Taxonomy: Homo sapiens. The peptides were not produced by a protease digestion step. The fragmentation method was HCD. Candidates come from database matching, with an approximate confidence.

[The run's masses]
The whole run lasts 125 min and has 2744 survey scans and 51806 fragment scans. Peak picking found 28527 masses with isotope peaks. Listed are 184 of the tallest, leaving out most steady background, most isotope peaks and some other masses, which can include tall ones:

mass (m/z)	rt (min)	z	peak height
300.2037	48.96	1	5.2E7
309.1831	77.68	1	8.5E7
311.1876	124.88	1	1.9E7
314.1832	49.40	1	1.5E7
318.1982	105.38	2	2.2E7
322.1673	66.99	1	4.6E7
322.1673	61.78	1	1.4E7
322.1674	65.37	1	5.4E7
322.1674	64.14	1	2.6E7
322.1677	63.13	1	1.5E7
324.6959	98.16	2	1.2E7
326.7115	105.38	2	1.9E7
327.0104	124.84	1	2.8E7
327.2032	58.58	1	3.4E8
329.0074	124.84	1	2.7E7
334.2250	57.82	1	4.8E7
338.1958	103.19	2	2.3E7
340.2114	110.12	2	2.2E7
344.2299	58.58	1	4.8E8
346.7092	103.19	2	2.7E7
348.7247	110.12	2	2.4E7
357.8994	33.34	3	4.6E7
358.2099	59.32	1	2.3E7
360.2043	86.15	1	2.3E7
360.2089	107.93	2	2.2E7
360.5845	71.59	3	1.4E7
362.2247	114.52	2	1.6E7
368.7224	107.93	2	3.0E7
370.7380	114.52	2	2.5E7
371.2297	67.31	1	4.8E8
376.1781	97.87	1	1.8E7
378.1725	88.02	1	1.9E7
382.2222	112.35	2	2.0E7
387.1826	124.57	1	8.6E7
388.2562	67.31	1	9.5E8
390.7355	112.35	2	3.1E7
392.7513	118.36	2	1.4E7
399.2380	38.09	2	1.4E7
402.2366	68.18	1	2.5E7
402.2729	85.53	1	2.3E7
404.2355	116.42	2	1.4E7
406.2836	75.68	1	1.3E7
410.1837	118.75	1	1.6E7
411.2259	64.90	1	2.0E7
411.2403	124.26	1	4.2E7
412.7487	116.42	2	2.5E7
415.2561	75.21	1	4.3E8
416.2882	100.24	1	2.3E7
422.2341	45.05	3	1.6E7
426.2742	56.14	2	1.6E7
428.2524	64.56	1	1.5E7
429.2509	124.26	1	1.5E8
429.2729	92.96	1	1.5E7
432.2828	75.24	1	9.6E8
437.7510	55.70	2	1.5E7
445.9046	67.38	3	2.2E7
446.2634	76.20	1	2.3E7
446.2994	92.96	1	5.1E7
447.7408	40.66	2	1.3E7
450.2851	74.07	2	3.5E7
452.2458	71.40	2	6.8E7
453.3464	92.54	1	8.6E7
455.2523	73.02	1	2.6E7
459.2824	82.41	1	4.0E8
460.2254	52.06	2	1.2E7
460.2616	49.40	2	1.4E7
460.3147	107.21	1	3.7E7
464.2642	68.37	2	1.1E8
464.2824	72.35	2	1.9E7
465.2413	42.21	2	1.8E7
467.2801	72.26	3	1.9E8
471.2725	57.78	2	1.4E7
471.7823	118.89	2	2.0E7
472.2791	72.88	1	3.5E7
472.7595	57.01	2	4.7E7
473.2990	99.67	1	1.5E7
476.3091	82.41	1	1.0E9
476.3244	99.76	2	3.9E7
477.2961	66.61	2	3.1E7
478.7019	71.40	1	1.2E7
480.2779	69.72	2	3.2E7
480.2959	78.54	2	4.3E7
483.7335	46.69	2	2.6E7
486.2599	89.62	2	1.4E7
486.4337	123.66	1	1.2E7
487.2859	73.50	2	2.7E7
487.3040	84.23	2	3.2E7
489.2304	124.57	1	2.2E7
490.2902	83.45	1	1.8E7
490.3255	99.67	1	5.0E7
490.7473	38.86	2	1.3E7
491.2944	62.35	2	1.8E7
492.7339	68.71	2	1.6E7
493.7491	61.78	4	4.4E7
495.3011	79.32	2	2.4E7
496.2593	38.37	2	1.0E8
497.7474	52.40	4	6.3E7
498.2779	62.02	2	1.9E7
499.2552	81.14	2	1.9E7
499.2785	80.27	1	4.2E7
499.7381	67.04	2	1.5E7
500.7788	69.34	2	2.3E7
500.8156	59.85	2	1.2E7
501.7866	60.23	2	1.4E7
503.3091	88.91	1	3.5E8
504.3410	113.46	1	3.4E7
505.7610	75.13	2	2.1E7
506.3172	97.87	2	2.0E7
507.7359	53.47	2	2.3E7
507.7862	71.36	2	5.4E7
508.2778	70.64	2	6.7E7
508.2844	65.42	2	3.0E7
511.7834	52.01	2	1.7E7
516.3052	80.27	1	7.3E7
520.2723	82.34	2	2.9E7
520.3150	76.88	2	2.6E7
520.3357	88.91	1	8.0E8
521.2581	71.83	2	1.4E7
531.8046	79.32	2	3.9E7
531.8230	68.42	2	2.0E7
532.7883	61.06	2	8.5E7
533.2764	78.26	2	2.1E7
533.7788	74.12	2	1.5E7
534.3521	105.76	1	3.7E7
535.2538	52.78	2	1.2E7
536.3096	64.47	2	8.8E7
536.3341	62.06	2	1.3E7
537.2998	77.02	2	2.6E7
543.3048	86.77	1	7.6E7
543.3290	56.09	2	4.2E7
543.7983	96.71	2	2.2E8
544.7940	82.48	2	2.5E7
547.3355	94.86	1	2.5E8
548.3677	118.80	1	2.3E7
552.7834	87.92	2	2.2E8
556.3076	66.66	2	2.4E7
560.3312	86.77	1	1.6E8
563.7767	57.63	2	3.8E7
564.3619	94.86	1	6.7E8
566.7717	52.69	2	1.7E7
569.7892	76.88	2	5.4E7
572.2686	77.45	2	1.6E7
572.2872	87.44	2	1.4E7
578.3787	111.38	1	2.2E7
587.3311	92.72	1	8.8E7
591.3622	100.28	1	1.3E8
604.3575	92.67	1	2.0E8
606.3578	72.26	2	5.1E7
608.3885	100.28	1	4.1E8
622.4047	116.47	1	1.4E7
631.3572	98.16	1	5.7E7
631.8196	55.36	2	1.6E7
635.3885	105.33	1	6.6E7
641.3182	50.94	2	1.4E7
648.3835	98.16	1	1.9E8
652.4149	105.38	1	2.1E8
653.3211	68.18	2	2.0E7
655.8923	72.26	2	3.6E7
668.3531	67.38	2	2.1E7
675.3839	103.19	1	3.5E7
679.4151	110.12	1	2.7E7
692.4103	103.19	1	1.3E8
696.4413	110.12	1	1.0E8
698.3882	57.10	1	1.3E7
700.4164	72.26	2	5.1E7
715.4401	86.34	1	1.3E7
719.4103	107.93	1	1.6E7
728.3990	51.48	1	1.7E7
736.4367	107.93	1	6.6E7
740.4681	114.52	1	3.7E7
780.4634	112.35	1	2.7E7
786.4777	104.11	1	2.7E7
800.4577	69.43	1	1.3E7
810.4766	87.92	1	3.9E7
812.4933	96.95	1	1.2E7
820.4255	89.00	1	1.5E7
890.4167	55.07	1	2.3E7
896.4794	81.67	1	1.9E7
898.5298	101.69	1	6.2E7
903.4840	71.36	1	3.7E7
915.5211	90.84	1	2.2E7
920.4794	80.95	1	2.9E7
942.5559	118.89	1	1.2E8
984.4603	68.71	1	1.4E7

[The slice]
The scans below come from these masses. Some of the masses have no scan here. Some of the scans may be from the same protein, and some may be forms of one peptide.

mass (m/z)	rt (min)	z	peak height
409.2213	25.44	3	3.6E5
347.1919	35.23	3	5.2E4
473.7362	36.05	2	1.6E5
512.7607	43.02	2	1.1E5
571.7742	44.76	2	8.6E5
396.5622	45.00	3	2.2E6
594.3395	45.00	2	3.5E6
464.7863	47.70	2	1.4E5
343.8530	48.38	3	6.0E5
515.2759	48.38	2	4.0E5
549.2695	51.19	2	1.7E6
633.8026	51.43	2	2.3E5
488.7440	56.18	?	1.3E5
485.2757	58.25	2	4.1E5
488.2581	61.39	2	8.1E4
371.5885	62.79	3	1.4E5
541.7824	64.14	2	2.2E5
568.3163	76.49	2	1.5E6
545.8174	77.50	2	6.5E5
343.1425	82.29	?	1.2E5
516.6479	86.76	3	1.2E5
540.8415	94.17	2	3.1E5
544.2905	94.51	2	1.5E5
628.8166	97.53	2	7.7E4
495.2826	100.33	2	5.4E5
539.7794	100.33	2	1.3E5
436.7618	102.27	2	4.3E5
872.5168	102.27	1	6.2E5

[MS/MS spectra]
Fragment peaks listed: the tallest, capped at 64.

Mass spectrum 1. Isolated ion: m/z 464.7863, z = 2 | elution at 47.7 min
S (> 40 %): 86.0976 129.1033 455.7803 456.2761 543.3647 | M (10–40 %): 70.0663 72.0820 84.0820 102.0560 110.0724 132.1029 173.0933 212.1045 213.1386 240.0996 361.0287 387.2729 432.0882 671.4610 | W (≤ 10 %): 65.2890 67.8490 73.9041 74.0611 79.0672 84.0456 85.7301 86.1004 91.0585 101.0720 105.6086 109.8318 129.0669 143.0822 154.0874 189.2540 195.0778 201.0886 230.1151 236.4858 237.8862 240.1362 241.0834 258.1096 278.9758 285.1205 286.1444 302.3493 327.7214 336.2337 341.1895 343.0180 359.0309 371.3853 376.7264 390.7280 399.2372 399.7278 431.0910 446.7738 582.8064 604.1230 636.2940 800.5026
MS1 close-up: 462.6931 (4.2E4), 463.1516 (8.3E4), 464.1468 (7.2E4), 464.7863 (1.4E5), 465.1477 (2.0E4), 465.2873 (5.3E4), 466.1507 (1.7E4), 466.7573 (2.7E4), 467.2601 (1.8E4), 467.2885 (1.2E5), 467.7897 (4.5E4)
Ions assigned: 455.7803 [precursor-H2O++], 543.3647 [y5], 456.2761 [precursor-NH3++], 86.0976 [imm. L/I], 671.4610 [y6], 84.0820 [imm. K-NH3], 72.0820 [imm. V], 240.0996 [b2-H2O], 387.2729 [y3], 132.1029 [y1], 102.0560 [imm. E], 84.0456 [imm. E-H2O], 230.1151 [a2], 399.2372 [b7++], 327.7214 [y6-NH3++], 341.1895 [b6-NH3++], 336.2337 [y6++], 241.0834 [b2-NH3], 258.1096 [b2], 390.7280 [b7-NH3++], 800.5026 [y7], 101.0720 [a1]
Best match: QEKGVRVL
Confidence: very high

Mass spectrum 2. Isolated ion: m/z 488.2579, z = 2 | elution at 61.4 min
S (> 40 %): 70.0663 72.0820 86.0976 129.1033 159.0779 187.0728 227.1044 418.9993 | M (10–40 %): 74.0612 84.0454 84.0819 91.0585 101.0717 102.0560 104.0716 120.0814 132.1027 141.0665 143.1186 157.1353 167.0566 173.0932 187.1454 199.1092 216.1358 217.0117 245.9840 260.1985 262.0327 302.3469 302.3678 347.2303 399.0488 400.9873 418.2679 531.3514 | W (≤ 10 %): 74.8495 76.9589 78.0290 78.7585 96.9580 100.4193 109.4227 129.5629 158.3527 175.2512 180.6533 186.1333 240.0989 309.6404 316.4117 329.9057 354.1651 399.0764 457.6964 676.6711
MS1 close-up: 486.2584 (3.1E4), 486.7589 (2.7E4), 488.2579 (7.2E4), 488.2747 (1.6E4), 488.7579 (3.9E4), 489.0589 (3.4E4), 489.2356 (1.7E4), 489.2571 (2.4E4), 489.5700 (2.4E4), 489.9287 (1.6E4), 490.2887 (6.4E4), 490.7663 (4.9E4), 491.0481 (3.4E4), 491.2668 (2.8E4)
Ions assigned: 86.0976 [imm. L/I], 187.0728 [b2], 159.0779 [a2], 102.0560 [imm. E], 132.1027 [y1], 418.2679 [y4], 84.0819 [imm. K-NH3], 84.0454 [imm. E-H2O], 347.2303 [y3], 260.1985 [y2], 531.3514 [y5]
Best match: GEEELASKL
Confidence: very high

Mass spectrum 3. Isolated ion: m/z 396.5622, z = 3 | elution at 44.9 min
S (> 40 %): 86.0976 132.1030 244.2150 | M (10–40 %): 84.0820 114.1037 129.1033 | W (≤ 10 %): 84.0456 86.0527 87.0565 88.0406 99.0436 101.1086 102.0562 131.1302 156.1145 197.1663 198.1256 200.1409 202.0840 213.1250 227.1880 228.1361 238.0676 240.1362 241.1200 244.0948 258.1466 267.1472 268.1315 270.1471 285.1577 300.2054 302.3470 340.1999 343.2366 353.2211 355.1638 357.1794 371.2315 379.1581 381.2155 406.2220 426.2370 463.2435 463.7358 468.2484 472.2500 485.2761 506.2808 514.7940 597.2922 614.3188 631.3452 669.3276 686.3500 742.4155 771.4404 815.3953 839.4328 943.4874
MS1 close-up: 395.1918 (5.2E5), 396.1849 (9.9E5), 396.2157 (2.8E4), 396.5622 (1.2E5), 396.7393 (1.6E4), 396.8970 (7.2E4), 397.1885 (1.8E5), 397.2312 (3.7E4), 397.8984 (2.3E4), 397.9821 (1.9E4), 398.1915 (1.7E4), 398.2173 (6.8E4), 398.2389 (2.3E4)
Ions assigned: 86.0976 [imm. L/I], 132.1030 [y1], 84.0820 [imm. K-NH3], 240.1362 [b2-H2O], 614.3188 [b5], 371.2315 [b3], 463.7358 [b8-NH3++], 472.2500 [b8++], 202.0840 [int(SN)], 258.1466 [b2], 101.1086 [a1], 597.2922 [b5-NH3], 468.2484 [b4-NH3], 200.1409 [int(IN-CO)], 87.0565 [imm. N], 241.1200 [b2-NH3], 102.0562 [imm. E], 357.1794 [int(EIN)], 353.2211 [b3-H2O], 406.2220 [b7-H2O++], 463.2435 [b8-H2O++], 244.0948 [int(NE)], 742.4155 [b6], 228.1361 [int(IN)], 84.0456 [imm. E-H2O], 485.2761 [b4], 943.4874 [b8], 343.2366 [a3]
Best match: KEINEKSNIL
Confidence: very high

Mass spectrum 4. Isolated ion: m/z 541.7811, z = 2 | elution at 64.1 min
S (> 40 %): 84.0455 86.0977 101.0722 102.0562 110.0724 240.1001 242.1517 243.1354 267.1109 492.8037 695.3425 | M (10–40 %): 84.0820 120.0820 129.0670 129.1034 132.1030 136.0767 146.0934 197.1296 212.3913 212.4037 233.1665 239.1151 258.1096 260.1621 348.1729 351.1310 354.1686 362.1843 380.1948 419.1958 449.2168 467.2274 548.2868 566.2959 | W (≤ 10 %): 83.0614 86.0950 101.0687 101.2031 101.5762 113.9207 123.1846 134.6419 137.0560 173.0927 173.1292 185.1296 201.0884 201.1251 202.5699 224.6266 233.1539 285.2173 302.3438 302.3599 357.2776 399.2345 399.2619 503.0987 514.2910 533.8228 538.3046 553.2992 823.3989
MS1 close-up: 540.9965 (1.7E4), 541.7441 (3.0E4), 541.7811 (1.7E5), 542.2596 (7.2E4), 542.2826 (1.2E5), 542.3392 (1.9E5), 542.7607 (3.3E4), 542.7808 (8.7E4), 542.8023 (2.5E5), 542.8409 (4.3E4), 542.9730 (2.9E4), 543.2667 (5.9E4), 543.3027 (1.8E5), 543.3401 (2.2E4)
Ions assigned: 86.0977 [imm. L/I], 101.0722 [imm. Q], 84.0455 [imm. E-H2O], 695.3425 [b6], 102.0562 [imm. E], 110.0724 [imm. H], 267.1109 [b2], 243.1354 [y2-NH3], 242.1517 [y2-H2O], 548.2868 [b5-H2O], 566.2959 [b5], 132.1030 [y1], 467.2274 [b4], 449.2168 [b4-H2O], 380.1948 [b3], 362.1843 [b3-H2O], 260.1621 [y2], 239.1151 [a2], 348.1729 [b6++], 538.3046 [a5], 823.3989 [b7]
Best match: HELSVEQQL
Confidence: very high

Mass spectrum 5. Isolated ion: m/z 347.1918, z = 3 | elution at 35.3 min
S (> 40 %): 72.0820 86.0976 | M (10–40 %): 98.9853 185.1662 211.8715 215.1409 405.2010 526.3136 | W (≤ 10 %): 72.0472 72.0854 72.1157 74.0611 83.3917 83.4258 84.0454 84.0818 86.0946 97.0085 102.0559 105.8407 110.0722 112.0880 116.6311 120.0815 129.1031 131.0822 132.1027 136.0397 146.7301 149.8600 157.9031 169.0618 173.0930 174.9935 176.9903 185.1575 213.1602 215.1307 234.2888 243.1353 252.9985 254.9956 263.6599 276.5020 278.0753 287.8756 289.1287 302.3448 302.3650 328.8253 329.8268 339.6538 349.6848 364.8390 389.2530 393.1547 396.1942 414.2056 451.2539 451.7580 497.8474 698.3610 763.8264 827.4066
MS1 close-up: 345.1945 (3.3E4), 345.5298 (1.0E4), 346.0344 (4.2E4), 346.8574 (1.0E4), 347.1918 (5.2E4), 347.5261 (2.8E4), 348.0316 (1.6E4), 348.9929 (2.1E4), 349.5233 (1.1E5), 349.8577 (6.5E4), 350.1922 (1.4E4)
Ions assigned: 72.0820 [imm. V], 86.0976 [imm. L/I], 185.1662 [a2], 526.3136 [y4], 405.2010 [y7-H2O++], 215.1409 [y2-H2O], 698.3610 [y6], 389.2530 [y3], 827.4066 [y7], 243.1353 [int(IE)], 102.0559 [imm. E], 110.0722 [imm. H], 414.2056 [y7++], 74.0611 [imm. T], 349.6848 [y6++], 84.0454 [imm. E-H2O], 263.6599 [y4++], 213.1602 [b2], 132.1027 [y1], 112.0880 [imm. R-NH3]
Best match: VIEGDHRTL
Confidence: very high

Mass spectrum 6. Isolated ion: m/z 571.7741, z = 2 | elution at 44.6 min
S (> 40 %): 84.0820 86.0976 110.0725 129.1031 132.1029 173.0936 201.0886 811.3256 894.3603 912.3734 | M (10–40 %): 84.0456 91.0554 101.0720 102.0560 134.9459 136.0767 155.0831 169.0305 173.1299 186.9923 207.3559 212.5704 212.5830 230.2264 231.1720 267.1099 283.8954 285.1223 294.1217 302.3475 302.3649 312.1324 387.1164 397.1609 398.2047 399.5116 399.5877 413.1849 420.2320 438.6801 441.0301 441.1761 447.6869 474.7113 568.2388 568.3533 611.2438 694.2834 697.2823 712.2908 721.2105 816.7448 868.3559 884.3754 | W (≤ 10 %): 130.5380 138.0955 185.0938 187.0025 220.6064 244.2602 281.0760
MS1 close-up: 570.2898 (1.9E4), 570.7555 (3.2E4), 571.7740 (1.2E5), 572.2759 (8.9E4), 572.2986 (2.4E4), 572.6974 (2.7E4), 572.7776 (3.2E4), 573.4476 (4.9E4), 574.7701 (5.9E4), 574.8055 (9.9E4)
Ions assigned: 132.1029 [y1], 86.0976 [imm. L/I], 201.0886 [b2], 894.3603 [b8-H2O], 173.0936 [a2], 912.3734 [b8], 110.0725 [imm. H], 811.3256 [b7], 102.0560 [imm. E], 231.1720 [y2], 697.2823 [b6], 267.1099 [int(EH)], 84.0456 [imm. E-H2O], 884.3754 [a8], 397.1609 [b7-H2O++], 568.2388 [b5], 447.6869 [b8-H2O++]
Best match: AETEHENTVL
Confidence: very high

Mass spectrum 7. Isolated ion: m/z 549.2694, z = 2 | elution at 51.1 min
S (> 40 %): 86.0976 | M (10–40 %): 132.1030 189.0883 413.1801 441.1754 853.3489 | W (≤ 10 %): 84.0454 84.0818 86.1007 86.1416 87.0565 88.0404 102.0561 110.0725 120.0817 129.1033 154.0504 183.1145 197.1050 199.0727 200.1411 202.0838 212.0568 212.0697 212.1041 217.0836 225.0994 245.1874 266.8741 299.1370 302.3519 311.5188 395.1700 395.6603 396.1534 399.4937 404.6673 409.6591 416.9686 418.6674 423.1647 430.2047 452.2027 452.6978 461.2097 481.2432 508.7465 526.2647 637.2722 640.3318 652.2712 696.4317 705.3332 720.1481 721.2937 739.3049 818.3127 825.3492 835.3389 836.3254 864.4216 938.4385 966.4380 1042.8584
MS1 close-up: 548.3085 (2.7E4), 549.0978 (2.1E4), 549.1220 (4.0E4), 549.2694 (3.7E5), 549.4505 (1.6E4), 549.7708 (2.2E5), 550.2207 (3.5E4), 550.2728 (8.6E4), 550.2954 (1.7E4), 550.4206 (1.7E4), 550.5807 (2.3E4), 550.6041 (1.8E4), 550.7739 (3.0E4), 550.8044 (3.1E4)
Ions assigned: 86.0976 [imm. L/I], 132.1030 [y1], 853.3489 [b8], 441.1754 [b4], 189.0883 [a2], 413.1801 [a4], 835.3389 [b8-H2O], 110.0725 [imm. H], 217.0836 [b2], 87.0565 [imm. N], 245.1874 [y2], 966.4380 [b9], 212.1041 [int(PN)], 526.2647 [int(PNSNL)], 739.3049 [b7], 102.0561 [imm. E], 836.3254 [b8-NH3], 721.2937 [b7-H2O], 825.3492 [a8], 423.1647 [b4-H2O], 640.3318 [y6-NH3], 938.4385 [a9], 652.2712 [b6], 84.0454 [imm. E-H2O], 202.0838 [int(NS)], 197.1050 [int(SH-CO)], 418.6674 [b8-NH3++], 864.4216 [y8-NH3], 299.1370 [int(PNS)], 199.0727 [b2-H2O], 225.0994 [int(SH)]
Best match: SESHPNSNLL
Confidence: very high

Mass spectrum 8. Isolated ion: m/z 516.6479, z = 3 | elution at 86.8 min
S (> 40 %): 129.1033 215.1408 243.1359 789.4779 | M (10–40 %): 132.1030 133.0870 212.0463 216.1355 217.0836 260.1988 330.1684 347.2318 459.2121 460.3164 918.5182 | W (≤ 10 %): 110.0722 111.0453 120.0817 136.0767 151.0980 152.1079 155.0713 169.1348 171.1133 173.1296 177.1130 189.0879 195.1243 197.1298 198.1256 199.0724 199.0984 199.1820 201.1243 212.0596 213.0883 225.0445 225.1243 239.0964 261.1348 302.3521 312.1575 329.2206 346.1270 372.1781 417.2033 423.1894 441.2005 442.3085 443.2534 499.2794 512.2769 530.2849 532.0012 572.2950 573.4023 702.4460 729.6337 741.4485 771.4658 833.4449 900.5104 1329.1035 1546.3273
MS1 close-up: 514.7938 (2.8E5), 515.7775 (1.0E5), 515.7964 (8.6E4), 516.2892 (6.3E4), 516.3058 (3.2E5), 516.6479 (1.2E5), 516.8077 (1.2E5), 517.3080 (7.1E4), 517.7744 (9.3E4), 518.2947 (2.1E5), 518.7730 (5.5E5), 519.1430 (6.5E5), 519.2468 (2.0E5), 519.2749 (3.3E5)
Ions assigned: -
Best match: unassigned
Seems to contain ions of: LESEIISKL/2 at m/z 516.31, with 132.1030 [y1], 243.1359 [b2], 260.1988 [y2], 330.1684 [b3], 347.2318 [y3], 459.2121 [b4], 460.3164 [y4], 572.2950 [b5], 918.5182 [y8]

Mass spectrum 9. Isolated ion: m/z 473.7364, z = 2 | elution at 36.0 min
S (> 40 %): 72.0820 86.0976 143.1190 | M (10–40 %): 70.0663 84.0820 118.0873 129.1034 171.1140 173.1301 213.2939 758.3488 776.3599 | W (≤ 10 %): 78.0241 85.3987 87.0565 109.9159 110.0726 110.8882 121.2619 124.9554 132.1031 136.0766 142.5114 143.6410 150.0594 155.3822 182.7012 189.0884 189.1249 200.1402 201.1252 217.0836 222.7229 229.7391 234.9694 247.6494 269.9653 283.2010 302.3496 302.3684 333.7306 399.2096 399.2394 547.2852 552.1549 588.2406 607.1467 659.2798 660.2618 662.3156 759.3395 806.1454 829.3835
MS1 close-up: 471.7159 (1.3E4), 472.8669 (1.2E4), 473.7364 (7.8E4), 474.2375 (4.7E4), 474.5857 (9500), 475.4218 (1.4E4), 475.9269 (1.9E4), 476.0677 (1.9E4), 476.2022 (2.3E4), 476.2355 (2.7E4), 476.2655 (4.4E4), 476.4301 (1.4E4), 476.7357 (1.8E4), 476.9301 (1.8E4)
Ions assigned: 143.1190 [a2], 72.0820 [imm. V], 86.0976 [imm. L/I], 118.0873 [y1], 758.3488 [b7], 776.3599 [y7], 171.1140 [b2], 829.3835 [b8], 662.3156 [y6], 189.1249 [y2], 87.0565 [imm. N], 759.3395 [y7-NH3], 547.2852 [y5]
Best match: GLNDRSDAV
Confidence: very high

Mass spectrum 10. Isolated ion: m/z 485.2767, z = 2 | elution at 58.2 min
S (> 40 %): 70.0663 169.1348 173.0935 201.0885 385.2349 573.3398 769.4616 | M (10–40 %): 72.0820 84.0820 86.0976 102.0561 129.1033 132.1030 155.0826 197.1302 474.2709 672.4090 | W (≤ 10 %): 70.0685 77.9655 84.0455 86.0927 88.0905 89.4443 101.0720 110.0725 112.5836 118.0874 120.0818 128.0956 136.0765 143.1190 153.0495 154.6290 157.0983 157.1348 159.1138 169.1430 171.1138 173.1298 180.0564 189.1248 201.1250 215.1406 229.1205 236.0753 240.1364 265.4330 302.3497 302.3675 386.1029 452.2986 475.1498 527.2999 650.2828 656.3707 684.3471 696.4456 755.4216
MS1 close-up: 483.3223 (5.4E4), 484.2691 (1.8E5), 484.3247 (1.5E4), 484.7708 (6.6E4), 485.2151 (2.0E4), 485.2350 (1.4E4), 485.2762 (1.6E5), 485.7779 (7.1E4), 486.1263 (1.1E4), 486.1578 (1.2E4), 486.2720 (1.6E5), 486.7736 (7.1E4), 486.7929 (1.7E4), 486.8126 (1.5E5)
Ions assigned: 70.0663 [imm. P], 173.0935 [a2], 573.3398 [y5], 169.1348 [int(PV-CO)], 385.2349 [y7++], 769.4616 [y7], 201.0885 [b2], 672.4090 [y6], 86.0976 [imm. L/I], 102.0561 [imm. E], 197.1302 [int(PV)], 72.0820 [imm. V], 132.1030 [y1], 474.2709 [y4], 189.1248 [y2], 84.0455 [imm. E-H2O], 171.1138 [y2-H2O], 452.2986 [int(PVVR)]
Best match: AEPVVREGL
Confidence: very high

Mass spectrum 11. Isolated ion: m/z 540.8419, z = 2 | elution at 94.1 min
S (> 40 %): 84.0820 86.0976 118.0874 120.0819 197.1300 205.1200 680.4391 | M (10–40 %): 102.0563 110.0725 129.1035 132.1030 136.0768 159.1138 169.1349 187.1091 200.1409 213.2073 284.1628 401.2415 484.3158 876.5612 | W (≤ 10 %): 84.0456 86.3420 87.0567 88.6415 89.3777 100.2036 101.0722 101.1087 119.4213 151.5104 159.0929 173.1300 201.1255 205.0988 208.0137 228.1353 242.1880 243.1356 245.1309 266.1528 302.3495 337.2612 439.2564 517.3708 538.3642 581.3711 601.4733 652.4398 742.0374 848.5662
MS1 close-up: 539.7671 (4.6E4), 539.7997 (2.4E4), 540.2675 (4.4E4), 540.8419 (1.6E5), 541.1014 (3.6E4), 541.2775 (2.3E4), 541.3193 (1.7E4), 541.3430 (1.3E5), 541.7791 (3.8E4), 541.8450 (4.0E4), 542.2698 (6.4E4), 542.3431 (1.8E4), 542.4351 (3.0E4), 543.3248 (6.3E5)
Ions assigned: 205.1200 [y2], 680.4391 [b6], 86.0976 [imm. L/I], 118.0874 [y1], 84.0820 [imm. K-NH3], 197.1300 [int(PV)], 169.1349 [int(PV-CO)], 401.2415 [y4], 187.1091 [y2-H2O], 284.1628 [int(PVS)], 876.5612 [b8], 484.3158 [b4], 102.0563 [imm. E], 84.0456 [imm. E-H2O], 266.1528 [int(PVS-H2O)], 581.3711 [b5], 243.1356 [int(LE)], 101.1087 [a1], 439.2564 [int(LEPV)], 652.4398 [a6], 848.5662 [a8], 242.1880 [b2], 337.2612 [b3-H2O]
Best match: KLLEPVPVSV
Confidence: very high

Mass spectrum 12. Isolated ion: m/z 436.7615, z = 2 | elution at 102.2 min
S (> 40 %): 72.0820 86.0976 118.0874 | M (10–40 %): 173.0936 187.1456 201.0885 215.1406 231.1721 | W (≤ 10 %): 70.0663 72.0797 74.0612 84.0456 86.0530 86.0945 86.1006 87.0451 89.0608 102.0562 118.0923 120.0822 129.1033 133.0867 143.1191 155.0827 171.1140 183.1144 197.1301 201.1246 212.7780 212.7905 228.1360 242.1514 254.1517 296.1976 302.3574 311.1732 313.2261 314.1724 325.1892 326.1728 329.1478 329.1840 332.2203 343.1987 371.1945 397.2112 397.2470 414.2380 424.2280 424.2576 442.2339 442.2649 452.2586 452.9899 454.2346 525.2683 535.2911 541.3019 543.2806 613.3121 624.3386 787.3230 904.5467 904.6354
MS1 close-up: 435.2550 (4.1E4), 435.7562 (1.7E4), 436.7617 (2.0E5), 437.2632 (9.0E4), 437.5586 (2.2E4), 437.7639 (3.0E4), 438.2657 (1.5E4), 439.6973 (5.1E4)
Ions assigned: 86.0976 [imm. L/I], 118.0874 [y1], 201.0885 [b2], 173.0936 [a2], 231.1721 [y2], 187.1456 [int(TL-CO)], 215.1406 [int(TL)], 442.2339 [b5], 74.0612 [imm. T], 624.3386 [b7-H2O], 242.1514 [int(IGA)], 102.0562 [imm. E], 314.1724 [b3], 329.1840 [int(GAVT)], 541.3019 [b6], 72.0797 [imm. V], 414.2380 [a5], 228.1360 [int(GAV)], 201.1246 [int(VT)], 183.1144 [int(VT-H2O)], 197.1301 [int(TL-H2O)], 171.1140 [int(IG)], 371.1945 [b4], 343.1987 [a4], 84.0456 [imm. E-H2O], 332.2203 [y3], 143.1191 [int(IG-CO)]
Best match: AEIGAVTLV
Confidence: very high

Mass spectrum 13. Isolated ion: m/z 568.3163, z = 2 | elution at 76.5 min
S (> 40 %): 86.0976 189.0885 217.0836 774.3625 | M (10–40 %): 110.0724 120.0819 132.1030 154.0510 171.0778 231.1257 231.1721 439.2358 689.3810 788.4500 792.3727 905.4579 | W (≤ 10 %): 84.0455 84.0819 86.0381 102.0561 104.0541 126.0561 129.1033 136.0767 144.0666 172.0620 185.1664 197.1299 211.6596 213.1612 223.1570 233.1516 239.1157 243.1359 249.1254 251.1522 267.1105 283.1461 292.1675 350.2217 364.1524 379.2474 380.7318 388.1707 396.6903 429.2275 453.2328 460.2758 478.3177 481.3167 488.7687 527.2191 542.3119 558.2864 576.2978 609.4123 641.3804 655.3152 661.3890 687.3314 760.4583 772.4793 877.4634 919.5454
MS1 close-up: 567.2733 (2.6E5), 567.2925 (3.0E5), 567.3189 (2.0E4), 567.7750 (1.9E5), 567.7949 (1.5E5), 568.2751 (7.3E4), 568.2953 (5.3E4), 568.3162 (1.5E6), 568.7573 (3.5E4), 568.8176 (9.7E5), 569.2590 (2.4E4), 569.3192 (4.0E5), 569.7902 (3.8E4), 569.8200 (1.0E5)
Ions assigned: 86.0976 [imm. L/I], 189.0885 [a2], 217.0836 [b2], 774.3625 [b6-H2O], 120.0819 [imm. F], 231.1721 [y2], 110.0724 [imm. H], 132.1030 [y1], 905.4579 [b7], 439.2358 [int(FYK)], 792.3727 [b6], 251.1522 [int(HI)], 396.6903 [b6++], 364.1524 [b3], 102.0561 [imm. E], 213.1612 [y2-H2O], 609.4123 [y5], 481.3167 [y4], 576.2978 [int(FYKH)], 453.2328 [b7++], 84.0819 [imm. K-NH3], 478.3177 [int(KHIV)], 223.1570 [int(HI-CO)], 919.5454 [y7], 292.1675 [int(YK)], 542.3119 [int(YKHI)], 136.0767 [imm. Y], 460.2758 [y7++], 379.2474 [int(KHI)], 84.0455 [imm. E-H2O], 772.4793 [y6], 527.2191 [b4], 350.2217 [int(HIV)], 655.3152 [b5], 429.2275 [int(YKH)], 877.4634 [a7]
Best match: SEFYKHIVL
Confidence: very high

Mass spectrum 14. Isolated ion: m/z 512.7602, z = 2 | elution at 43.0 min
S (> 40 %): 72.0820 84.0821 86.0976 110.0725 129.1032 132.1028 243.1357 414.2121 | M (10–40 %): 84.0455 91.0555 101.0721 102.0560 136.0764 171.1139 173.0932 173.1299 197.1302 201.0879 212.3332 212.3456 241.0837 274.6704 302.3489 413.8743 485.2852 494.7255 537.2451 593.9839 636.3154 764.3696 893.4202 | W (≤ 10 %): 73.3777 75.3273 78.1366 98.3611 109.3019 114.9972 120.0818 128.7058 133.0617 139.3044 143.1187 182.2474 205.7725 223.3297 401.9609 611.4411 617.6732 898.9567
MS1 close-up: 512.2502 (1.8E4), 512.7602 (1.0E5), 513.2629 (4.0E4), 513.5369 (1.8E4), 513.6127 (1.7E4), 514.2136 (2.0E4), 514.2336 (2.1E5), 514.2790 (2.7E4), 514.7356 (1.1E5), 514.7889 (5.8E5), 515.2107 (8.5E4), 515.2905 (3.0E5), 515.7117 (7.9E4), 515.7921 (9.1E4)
Ions assigned: 86.0976 [imm. L/I], 132.1028 [y1], 110.0725 [imm. H], 72.0820 [imm. V], 243.1357 [y2-H2O], 102.0560 [imm. E], 84.0455 [imm. E-H2O], 101.0721 [imm. Q], 173.0932 [a2], 636.3154 [b6], 537.2451 [b5], 764.3696 [b7], 201.0879 [b2], 893.4202 [b8]
Best match: AEQHAVQEL
Confidence: very high

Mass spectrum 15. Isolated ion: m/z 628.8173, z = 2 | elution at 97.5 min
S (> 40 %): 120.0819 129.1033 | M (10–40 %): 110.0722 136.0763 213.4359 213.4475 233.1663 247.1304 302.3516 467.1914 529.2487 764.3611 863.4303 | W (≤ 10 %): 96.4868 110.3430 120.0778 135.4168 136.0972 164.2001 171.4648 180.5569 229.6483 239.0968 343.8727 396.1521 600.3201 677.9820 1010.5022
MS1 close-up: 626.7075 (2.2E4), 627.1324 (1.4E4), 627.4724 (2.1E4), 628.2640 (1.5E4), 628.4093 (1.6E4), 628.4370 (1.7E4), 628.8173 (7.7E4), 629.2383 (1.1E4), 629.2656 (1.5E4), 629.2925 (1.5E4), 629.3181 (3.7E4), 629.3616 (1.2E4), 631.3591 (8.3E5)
Ions assigned: 120.0819 [imm. F], 863.4303 [b8], 247.1304 [y2], 467.1914 [b4], 764.3611 [b7], 110.0722 [imm. H], 1010.5022 [b9], 396.1521 [b3]
Best match: EEHAPSIVFID
Confidence: high

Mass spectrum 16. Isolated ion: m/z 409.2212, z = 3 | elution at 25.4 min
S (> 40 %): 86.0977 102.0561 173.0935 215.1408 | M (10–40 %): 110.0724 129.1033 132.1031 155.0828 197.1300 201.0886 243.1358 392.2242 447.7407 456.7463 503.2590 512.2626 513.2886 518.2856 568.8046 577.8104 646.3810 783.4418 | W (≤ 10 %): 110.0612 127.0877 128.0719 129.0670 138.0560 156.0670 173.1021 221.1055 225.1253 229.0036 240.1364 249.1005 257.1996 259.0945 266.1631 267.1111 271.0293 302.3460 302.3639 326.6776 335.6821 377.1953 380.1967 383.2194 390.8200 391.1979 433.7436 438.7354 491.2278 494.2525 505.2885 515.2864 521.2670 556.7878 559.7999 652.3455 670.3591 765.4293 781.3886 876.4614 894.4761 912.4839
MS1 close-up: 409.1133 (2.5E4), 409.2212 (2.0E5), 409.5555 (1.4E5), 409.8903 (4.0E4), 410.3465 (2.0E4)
Ions assigned: 173.0935 [a2], 86.0977 [imm. L/I], 102.0561 [imm. E], 513.2886 [y8++], 201.0886 [b2], 243.1358 [y2-H2O], 392.2242 [y6++], 110.0724 [imm. H], 447.7407 [y7-H2O++], 132.1031 [y1], 577.8104 [y9++], 568.8046 [y9-H2O++], 456.7463 [y7++], 783.4418 [y6], 646.3810 [y5], 518.2856 [y4], 266.1631 [int(HK)], 383.2194 [y6-H2O++], 765.4293 [y6-H2O], 267.1111 [int(EH)], 249.1005 [int(EH-H2O)], 515.2864 [int(KKEE)], 380.1967 [int(IEH)], 257.1996 [int(KK)], 912.4839 [y7], 894.4761 [y7-H2O], 259.0945 [int(EE)]
Best match: AEIEHKKEEL
Confidence: very high

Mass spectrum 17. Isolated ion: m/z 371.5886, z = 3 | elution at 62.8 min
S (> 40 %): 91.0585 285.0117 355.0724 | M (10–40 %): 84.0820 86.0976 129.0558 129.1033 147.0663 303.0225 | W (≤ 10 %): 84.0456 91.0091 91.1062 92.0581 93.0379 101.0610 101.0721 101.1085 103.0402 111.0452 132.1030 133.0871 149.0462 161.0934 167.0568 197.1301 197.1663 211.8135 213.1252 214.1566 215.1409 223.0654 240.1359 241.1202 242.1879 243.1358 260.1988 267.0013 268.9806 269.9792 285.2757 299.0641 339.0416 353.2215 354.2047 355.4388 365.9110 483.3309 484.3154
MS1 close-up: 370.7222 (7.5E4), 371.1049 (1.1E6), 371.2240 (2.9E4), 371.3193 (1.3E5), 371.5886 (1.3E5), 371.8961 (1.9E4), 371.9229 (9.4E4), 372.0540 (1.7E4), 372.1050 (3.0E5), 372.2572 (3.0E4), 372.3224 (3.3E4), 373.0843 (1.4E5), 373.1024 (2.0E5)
Ions assigned: 84.0820 [imm. K-NH3], 86.0976 [imm. L/I], 132.1030 [y1], 260.1988 [y2], 354.2047 [b3-NH3], 241.1202 [b2-NH3], 484.3154 [b4], 242.1879 [y2-H2O], 365.9110 [precursor-NH3+++], 353.2215 [b3-H2O], 240.1359 [b2-H2O], 84.0456 [imm. E-H2O], 101.0721 [imm. Q], 483.3309 [y4-H2O], 101.1085 [a1]
Best match: KELLKQIKL
Confidence: high

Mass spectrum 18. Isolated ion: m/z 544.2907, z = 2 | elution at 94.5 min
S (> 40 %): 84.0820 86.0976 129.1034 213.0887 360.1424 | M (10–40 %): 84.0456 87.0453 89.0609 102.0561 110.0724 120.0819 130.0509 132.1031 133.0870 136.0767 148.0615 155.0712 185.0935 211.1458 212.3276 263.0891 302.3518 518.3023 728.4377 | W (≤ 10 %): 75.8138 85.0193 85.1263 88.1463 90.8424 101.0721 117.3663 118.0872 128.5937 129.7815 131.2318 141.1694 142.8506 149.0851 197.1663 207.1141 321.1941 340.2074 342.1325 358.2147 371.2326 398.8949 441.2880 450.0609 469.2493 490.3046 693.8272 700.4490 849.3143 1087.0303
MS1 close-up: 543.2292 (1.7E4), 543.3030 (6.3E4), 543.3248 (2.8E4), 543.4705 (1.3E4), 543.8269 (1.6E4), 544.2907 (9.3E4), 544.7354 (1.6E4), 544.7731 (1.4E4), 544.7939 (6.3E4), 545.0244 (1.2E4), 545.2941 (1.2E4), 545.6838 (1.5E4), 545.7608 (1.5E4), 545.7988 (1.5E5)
Ions assigned: 84.0820 [imm. K-NH3], 360.1424 [y3], 86.0976 [imm. L/I], 728.4377 [b6], 148.0615 [y1], 263.0891 [y2], 84.0456 [imm. E-H2O], 518.3023 [b4], 130.0509 [y1-H2O], 120.0819 [imm. F], 102.0561 [imm. E], 700.4490 [a6], 490.3046 [a4], 342.1325 [y3-H2O], 371.2326 [b3], 358.2147 [int(FPL)]
Best match: KIEFPLPDE
Confidence: very high

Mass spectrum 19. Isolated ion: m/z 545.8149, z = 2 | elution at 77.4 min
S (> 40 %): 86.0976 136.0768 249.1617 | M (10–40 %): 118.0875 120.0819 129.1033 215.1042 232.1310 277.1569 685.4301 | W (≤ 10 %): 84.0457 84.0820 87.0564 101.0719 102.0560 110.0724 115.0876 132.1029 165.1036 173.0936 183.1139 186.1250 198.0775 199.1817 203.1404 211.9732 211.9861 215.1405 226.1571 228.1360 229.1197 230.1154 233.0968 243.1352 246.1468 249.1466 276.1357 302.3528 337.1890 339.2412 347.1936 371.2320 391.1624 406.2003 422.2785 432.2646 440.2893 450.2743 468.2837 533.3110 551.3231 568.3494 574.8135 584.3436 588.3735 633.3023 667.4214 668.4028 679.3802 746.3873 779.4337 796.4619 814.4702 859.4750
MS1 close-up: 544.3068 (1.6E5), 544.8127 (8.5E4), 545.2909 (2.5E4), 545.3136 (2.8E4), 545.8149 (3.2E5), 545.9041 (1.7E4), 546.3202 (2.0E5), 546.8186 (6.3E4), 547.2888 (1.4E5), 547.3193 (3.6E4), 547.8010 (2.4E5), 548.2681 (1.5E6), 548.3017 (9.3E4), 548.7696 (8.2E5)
Ions assigned: 136.0768 [imm. Y], 249.1617 [a2], 86.0976 [imm. L/I], 277.1569 [b2], 685.4301 [y6], 118.0875 [y1], 84.0820 [imm. K-NH3], 226.1571 [int(PK)], 228.1360 [y2-H2O], 84.0457 [imm. E-H2O], 568.3494 [int(PKLTQ)], 243.1352 [int(LE)], 814.4702 [y7], 229.1197 [y2-NH3], 339.2412 [int(PKL)], 215.1405 [int(LT)], 101.0719 [imm. Q], 796.4619 [y7-H2O], 468.2837 [int(LEPK)], 668.4028 [y6-NH3], 440.2893 [int(PKLT)], 230.1154 [int(TQ)], 102.0560 [imm. E], 588.3735 [y5], 406.2003 [b3], 246.1468 [y2], 667.4214 [y6-H2O], 347.1936 [y3]
Best match: YLEPKLTQV
Confidence: very high

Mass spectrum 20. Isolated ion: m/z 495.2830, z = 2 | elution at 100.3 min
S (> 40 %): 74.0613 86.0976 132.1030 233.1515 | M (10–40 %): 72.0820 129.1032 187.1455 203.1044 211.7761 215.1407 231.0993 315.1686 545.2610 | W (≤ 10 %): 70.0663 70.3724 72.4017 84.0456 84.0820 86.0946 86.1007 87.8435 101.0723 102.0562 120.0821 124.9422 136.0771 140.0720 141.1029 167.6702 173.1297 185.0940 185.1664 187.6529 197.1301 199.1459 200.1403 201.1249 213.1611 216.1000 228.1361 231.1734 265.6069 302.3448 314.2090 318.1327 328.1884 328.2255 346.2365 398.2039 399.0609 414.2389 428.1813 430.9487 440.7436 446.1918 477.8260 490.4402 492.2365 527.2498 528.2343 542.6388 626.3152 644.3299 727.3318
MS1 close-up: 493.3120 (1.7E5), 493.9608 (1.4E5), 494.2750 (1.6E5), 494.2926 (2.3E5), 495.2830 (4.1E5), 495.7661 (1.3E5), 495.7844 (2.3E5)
Ions assigned: 86.0976 [imm. L/I], 233.1515 [y2], 74.0613 [a1], 132.1030 [y1], 72.0820 [imm. V], 215.1407 [y2-H2O], 231.0993 [b2], 203.1044 [a2], 545.2610 [b5], 315.1686 [int(SQV)], 216.1000 [int(SQ)], 446.1918 [b4], 527.2498 [b5-H2O], 428.1813 [b4-H2O], 84.0456 [imm. E-H2O], 644.3299 [b6], 414.2389 [int(SQVV)], 102.0562 [imm. E], 101.0723 [imm. Q], 213.1611 [int(VI)], 328.2255 [y3-H2O], 314.2090 [int(VIT)], 346.2365 [y3], 318.1327 [b3], 228.1361 [int(QV)], 200.1403 [int(QV-CO)], 199.1459 [int(VV)], 626.3152 [b6-H2O], 185.1664 [int(VI-CO)], 528.2343 [b5-NH3]
Best match: TESQVVITL
Confidence: very high

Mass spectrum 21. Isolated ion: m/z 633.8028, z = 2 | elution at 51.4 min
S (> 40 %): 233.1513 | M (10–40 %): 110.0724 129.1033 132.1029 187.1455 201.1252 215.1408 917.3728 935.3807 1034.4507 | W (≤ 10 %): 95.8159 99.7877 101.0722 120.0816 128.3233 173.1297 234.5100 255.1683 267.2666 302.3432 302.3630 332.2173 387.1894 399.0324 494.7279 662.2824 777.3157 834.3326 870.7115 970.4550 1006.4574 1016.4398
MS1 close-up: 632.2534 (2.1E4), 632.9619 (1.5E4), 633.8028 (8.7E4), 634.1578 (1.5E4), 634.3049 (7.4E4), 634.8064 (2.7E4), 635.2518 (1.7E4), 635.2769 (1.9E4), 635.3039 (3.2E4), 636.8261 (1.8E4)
Ions assigned: 233.1513 [y2], 132.1029 [y1], 935.3807 [b8], 917.3728 [b8-H2O], 201.1252 [int(TV)], 1034.4507 [b9], 215.1408 [y2-H2O], 970.4550 [b9-CH4SO], 387.1894 [b3], 777.3157 [b6], 834.3326 [b7], 662.2824 [b5], 1016.4398 [b9-H2O], 173.1297 [int(TV-CO)], 1006.4574 [a9], 101.0722 [imm. Q], 332.2173 [y3]
Best match: KEEQM(ox)DGTVTL
Confidence: very high

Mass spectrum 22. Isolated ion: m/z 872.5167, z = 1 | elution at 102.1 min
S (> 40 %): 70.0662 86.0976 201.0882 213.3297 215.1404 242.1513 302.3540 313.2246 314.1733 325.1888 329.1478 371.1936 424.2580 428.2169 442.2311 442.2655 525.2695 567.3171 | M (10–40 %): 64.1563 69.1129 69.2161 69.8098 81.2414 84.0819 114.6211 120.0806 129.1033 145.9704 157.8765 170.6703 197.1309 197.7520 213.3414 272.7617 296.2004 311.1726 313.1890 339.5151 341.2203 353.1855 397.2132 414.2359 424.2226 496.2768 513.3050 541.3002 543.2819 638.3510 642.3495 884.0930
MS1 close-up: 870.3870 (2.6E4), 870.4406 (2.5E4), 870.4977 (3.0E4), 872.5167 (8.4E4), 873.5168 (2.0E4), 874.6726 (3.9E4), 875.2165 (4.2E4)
The same neutral mass as scan 12, in a different charge state and at about the same time. The peaks in common include that scan's b2, b3, b4, b5 and b6.
Ions assigned: 86.0976 [imm. L/I], 442.2311 [b5], 201.0882 [b2], 242.1513 [int(IGA)], 314.1733 [b3], 371.1936 [b4], 541.3002 [b6], 642.3495 [b7], 353.1855 [b4-H2O], 513.3050 [a6], 414.2359 [a5], 341.2203 [int(IGAV)], 424.2226 [b5-H2O]
Best match: AEIGAVTLV
Confidence: very high

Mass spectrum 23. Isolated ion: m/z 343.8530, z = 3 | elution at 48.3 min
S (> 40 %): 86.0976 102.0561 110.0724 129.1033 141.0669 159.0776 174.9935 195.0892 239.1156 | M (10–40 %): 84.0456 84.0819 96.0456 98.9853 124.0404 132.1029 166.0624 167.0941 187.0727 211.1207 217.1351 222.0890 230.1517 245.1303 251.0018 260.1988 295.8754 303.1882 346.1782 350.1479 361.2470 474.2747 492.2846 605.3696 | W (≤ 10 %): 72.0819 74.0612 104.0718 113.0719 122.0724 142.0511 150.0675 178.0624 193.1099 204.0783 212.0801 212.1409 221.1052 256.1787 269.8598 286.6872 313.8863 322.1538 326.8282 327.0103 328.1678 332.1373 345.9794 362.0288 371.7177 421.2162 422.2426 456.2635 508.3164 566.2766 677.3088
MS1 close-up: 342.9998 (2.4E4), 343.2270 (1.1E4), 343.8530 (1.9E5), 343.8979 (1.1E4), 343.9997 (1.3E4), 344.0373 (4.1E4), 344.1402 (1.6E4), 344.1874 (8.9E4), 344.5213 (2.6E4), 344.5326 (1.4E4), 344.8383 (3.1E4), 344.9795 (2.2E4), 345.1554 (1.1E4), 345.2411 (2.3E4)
Ions assigned: 159.0776 [a2], 86.0976 [imm. L/I], 110.0724 [imm. H], 102.0561 [imm. E], 605.3696 [y5], 84.0456 [imm. E-H2O], 187.0727 [b2], 84.0819 [imm. K-NH3], 132.1029 [y1], 260.1988 [y2], 361.2470 [y3], 346.1782 [int(PFT)], 303.1882 [y5++], 474.2747 [int(PFTK)], 508.3164 [y4], 422.2426 [y7++], 328.1678 [int(PFT-H2O)], 74.0612 [imm. T], 371.7177 [y6++]
Best match: GETHPFTKL
Confidence: very high

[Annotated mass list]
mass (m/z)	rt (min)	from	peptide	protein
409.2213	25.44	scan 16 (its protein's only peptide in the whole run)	AEIEHKKEEL	COG1 (rests on one peptide)
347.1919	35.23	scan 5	VIEGDHRTL	FASN
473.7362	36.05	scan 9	GLNDRSDAV	NCAPG
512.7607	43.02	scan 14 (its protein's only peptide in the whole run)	AEQHAVQEL	RHOBTB1 (rests on one peptide)
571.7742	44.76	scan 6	AETEHENTVL	ODF2
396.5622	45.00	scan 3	KEINEKSNIL	SMC4
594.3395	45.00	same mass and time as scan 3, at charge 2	KEINEKSNIL	SMC4
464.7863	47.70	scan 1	QEKGVRVL	ACTR2
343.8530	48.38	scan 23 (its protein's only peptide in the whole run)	GETHPFTKL	LTA4H (rests on one peptide)
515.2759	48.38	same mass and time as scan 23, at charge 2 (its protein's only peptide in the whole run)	GETHPFTKL	LTA4H (rests on one peptide)
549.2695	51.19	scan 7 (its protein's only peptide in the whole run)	SESHPNSNLL	AP2B1 (rests on one peptide)
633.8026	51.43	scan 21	KEEQM(ox)DGTVTL	DDB1
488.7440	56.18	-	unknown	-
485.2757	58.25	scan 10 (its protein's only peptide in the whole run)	AEPVVREGL	TXNDC17 (rests on one peptide)
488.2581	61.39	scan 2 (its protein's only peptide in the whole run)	GEEELASKL	PGAM5 (rests on one peptide)
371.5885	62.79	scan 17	KELLKQIKL	EIF4G2
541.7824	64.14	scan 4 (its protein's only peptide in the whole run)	HELSVEQQL	TAF6 (rests on one peptide)
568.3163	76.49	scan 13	SEFYKHIVL	ACTR2
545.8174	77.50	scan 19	YLEPKLTQV	PSME4
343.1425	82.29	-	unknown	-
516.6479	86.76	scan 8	unknown	-
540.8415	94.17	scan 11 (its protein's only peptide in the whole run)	KLLEPVPVSV	AMZ2 (rests on one peptide)
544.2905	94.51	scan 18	KIEFPLPDE	PSMC1
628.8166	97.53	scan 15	EEHAPSIVFID	PSMC1
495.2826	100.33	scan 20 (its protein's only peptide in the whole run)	TESQVVITL	SUGT1 (rests on one peptide)
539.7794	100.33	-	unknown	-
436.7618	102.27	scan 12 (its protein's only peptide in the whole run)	AEIGAVTLV	TSEN34 (rests on one peptide)
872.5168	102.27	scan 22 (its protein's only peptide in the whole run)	AEIGAVTLV	TSEN34 (rests on one peptide)

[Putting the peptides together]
- Scans 1 and 13: 2 peptides of Actin-related protein 2 (ACTR2, P61160). These scans cover residues 295-303 and 379-386 of its 394 residues.
- Scans 15 and 18: 2 peptides of 26S proteasome regulatory subunit 4 (PSMC1, P62191). These scans cover residues 275-285 and 350-358 of its 440 residues.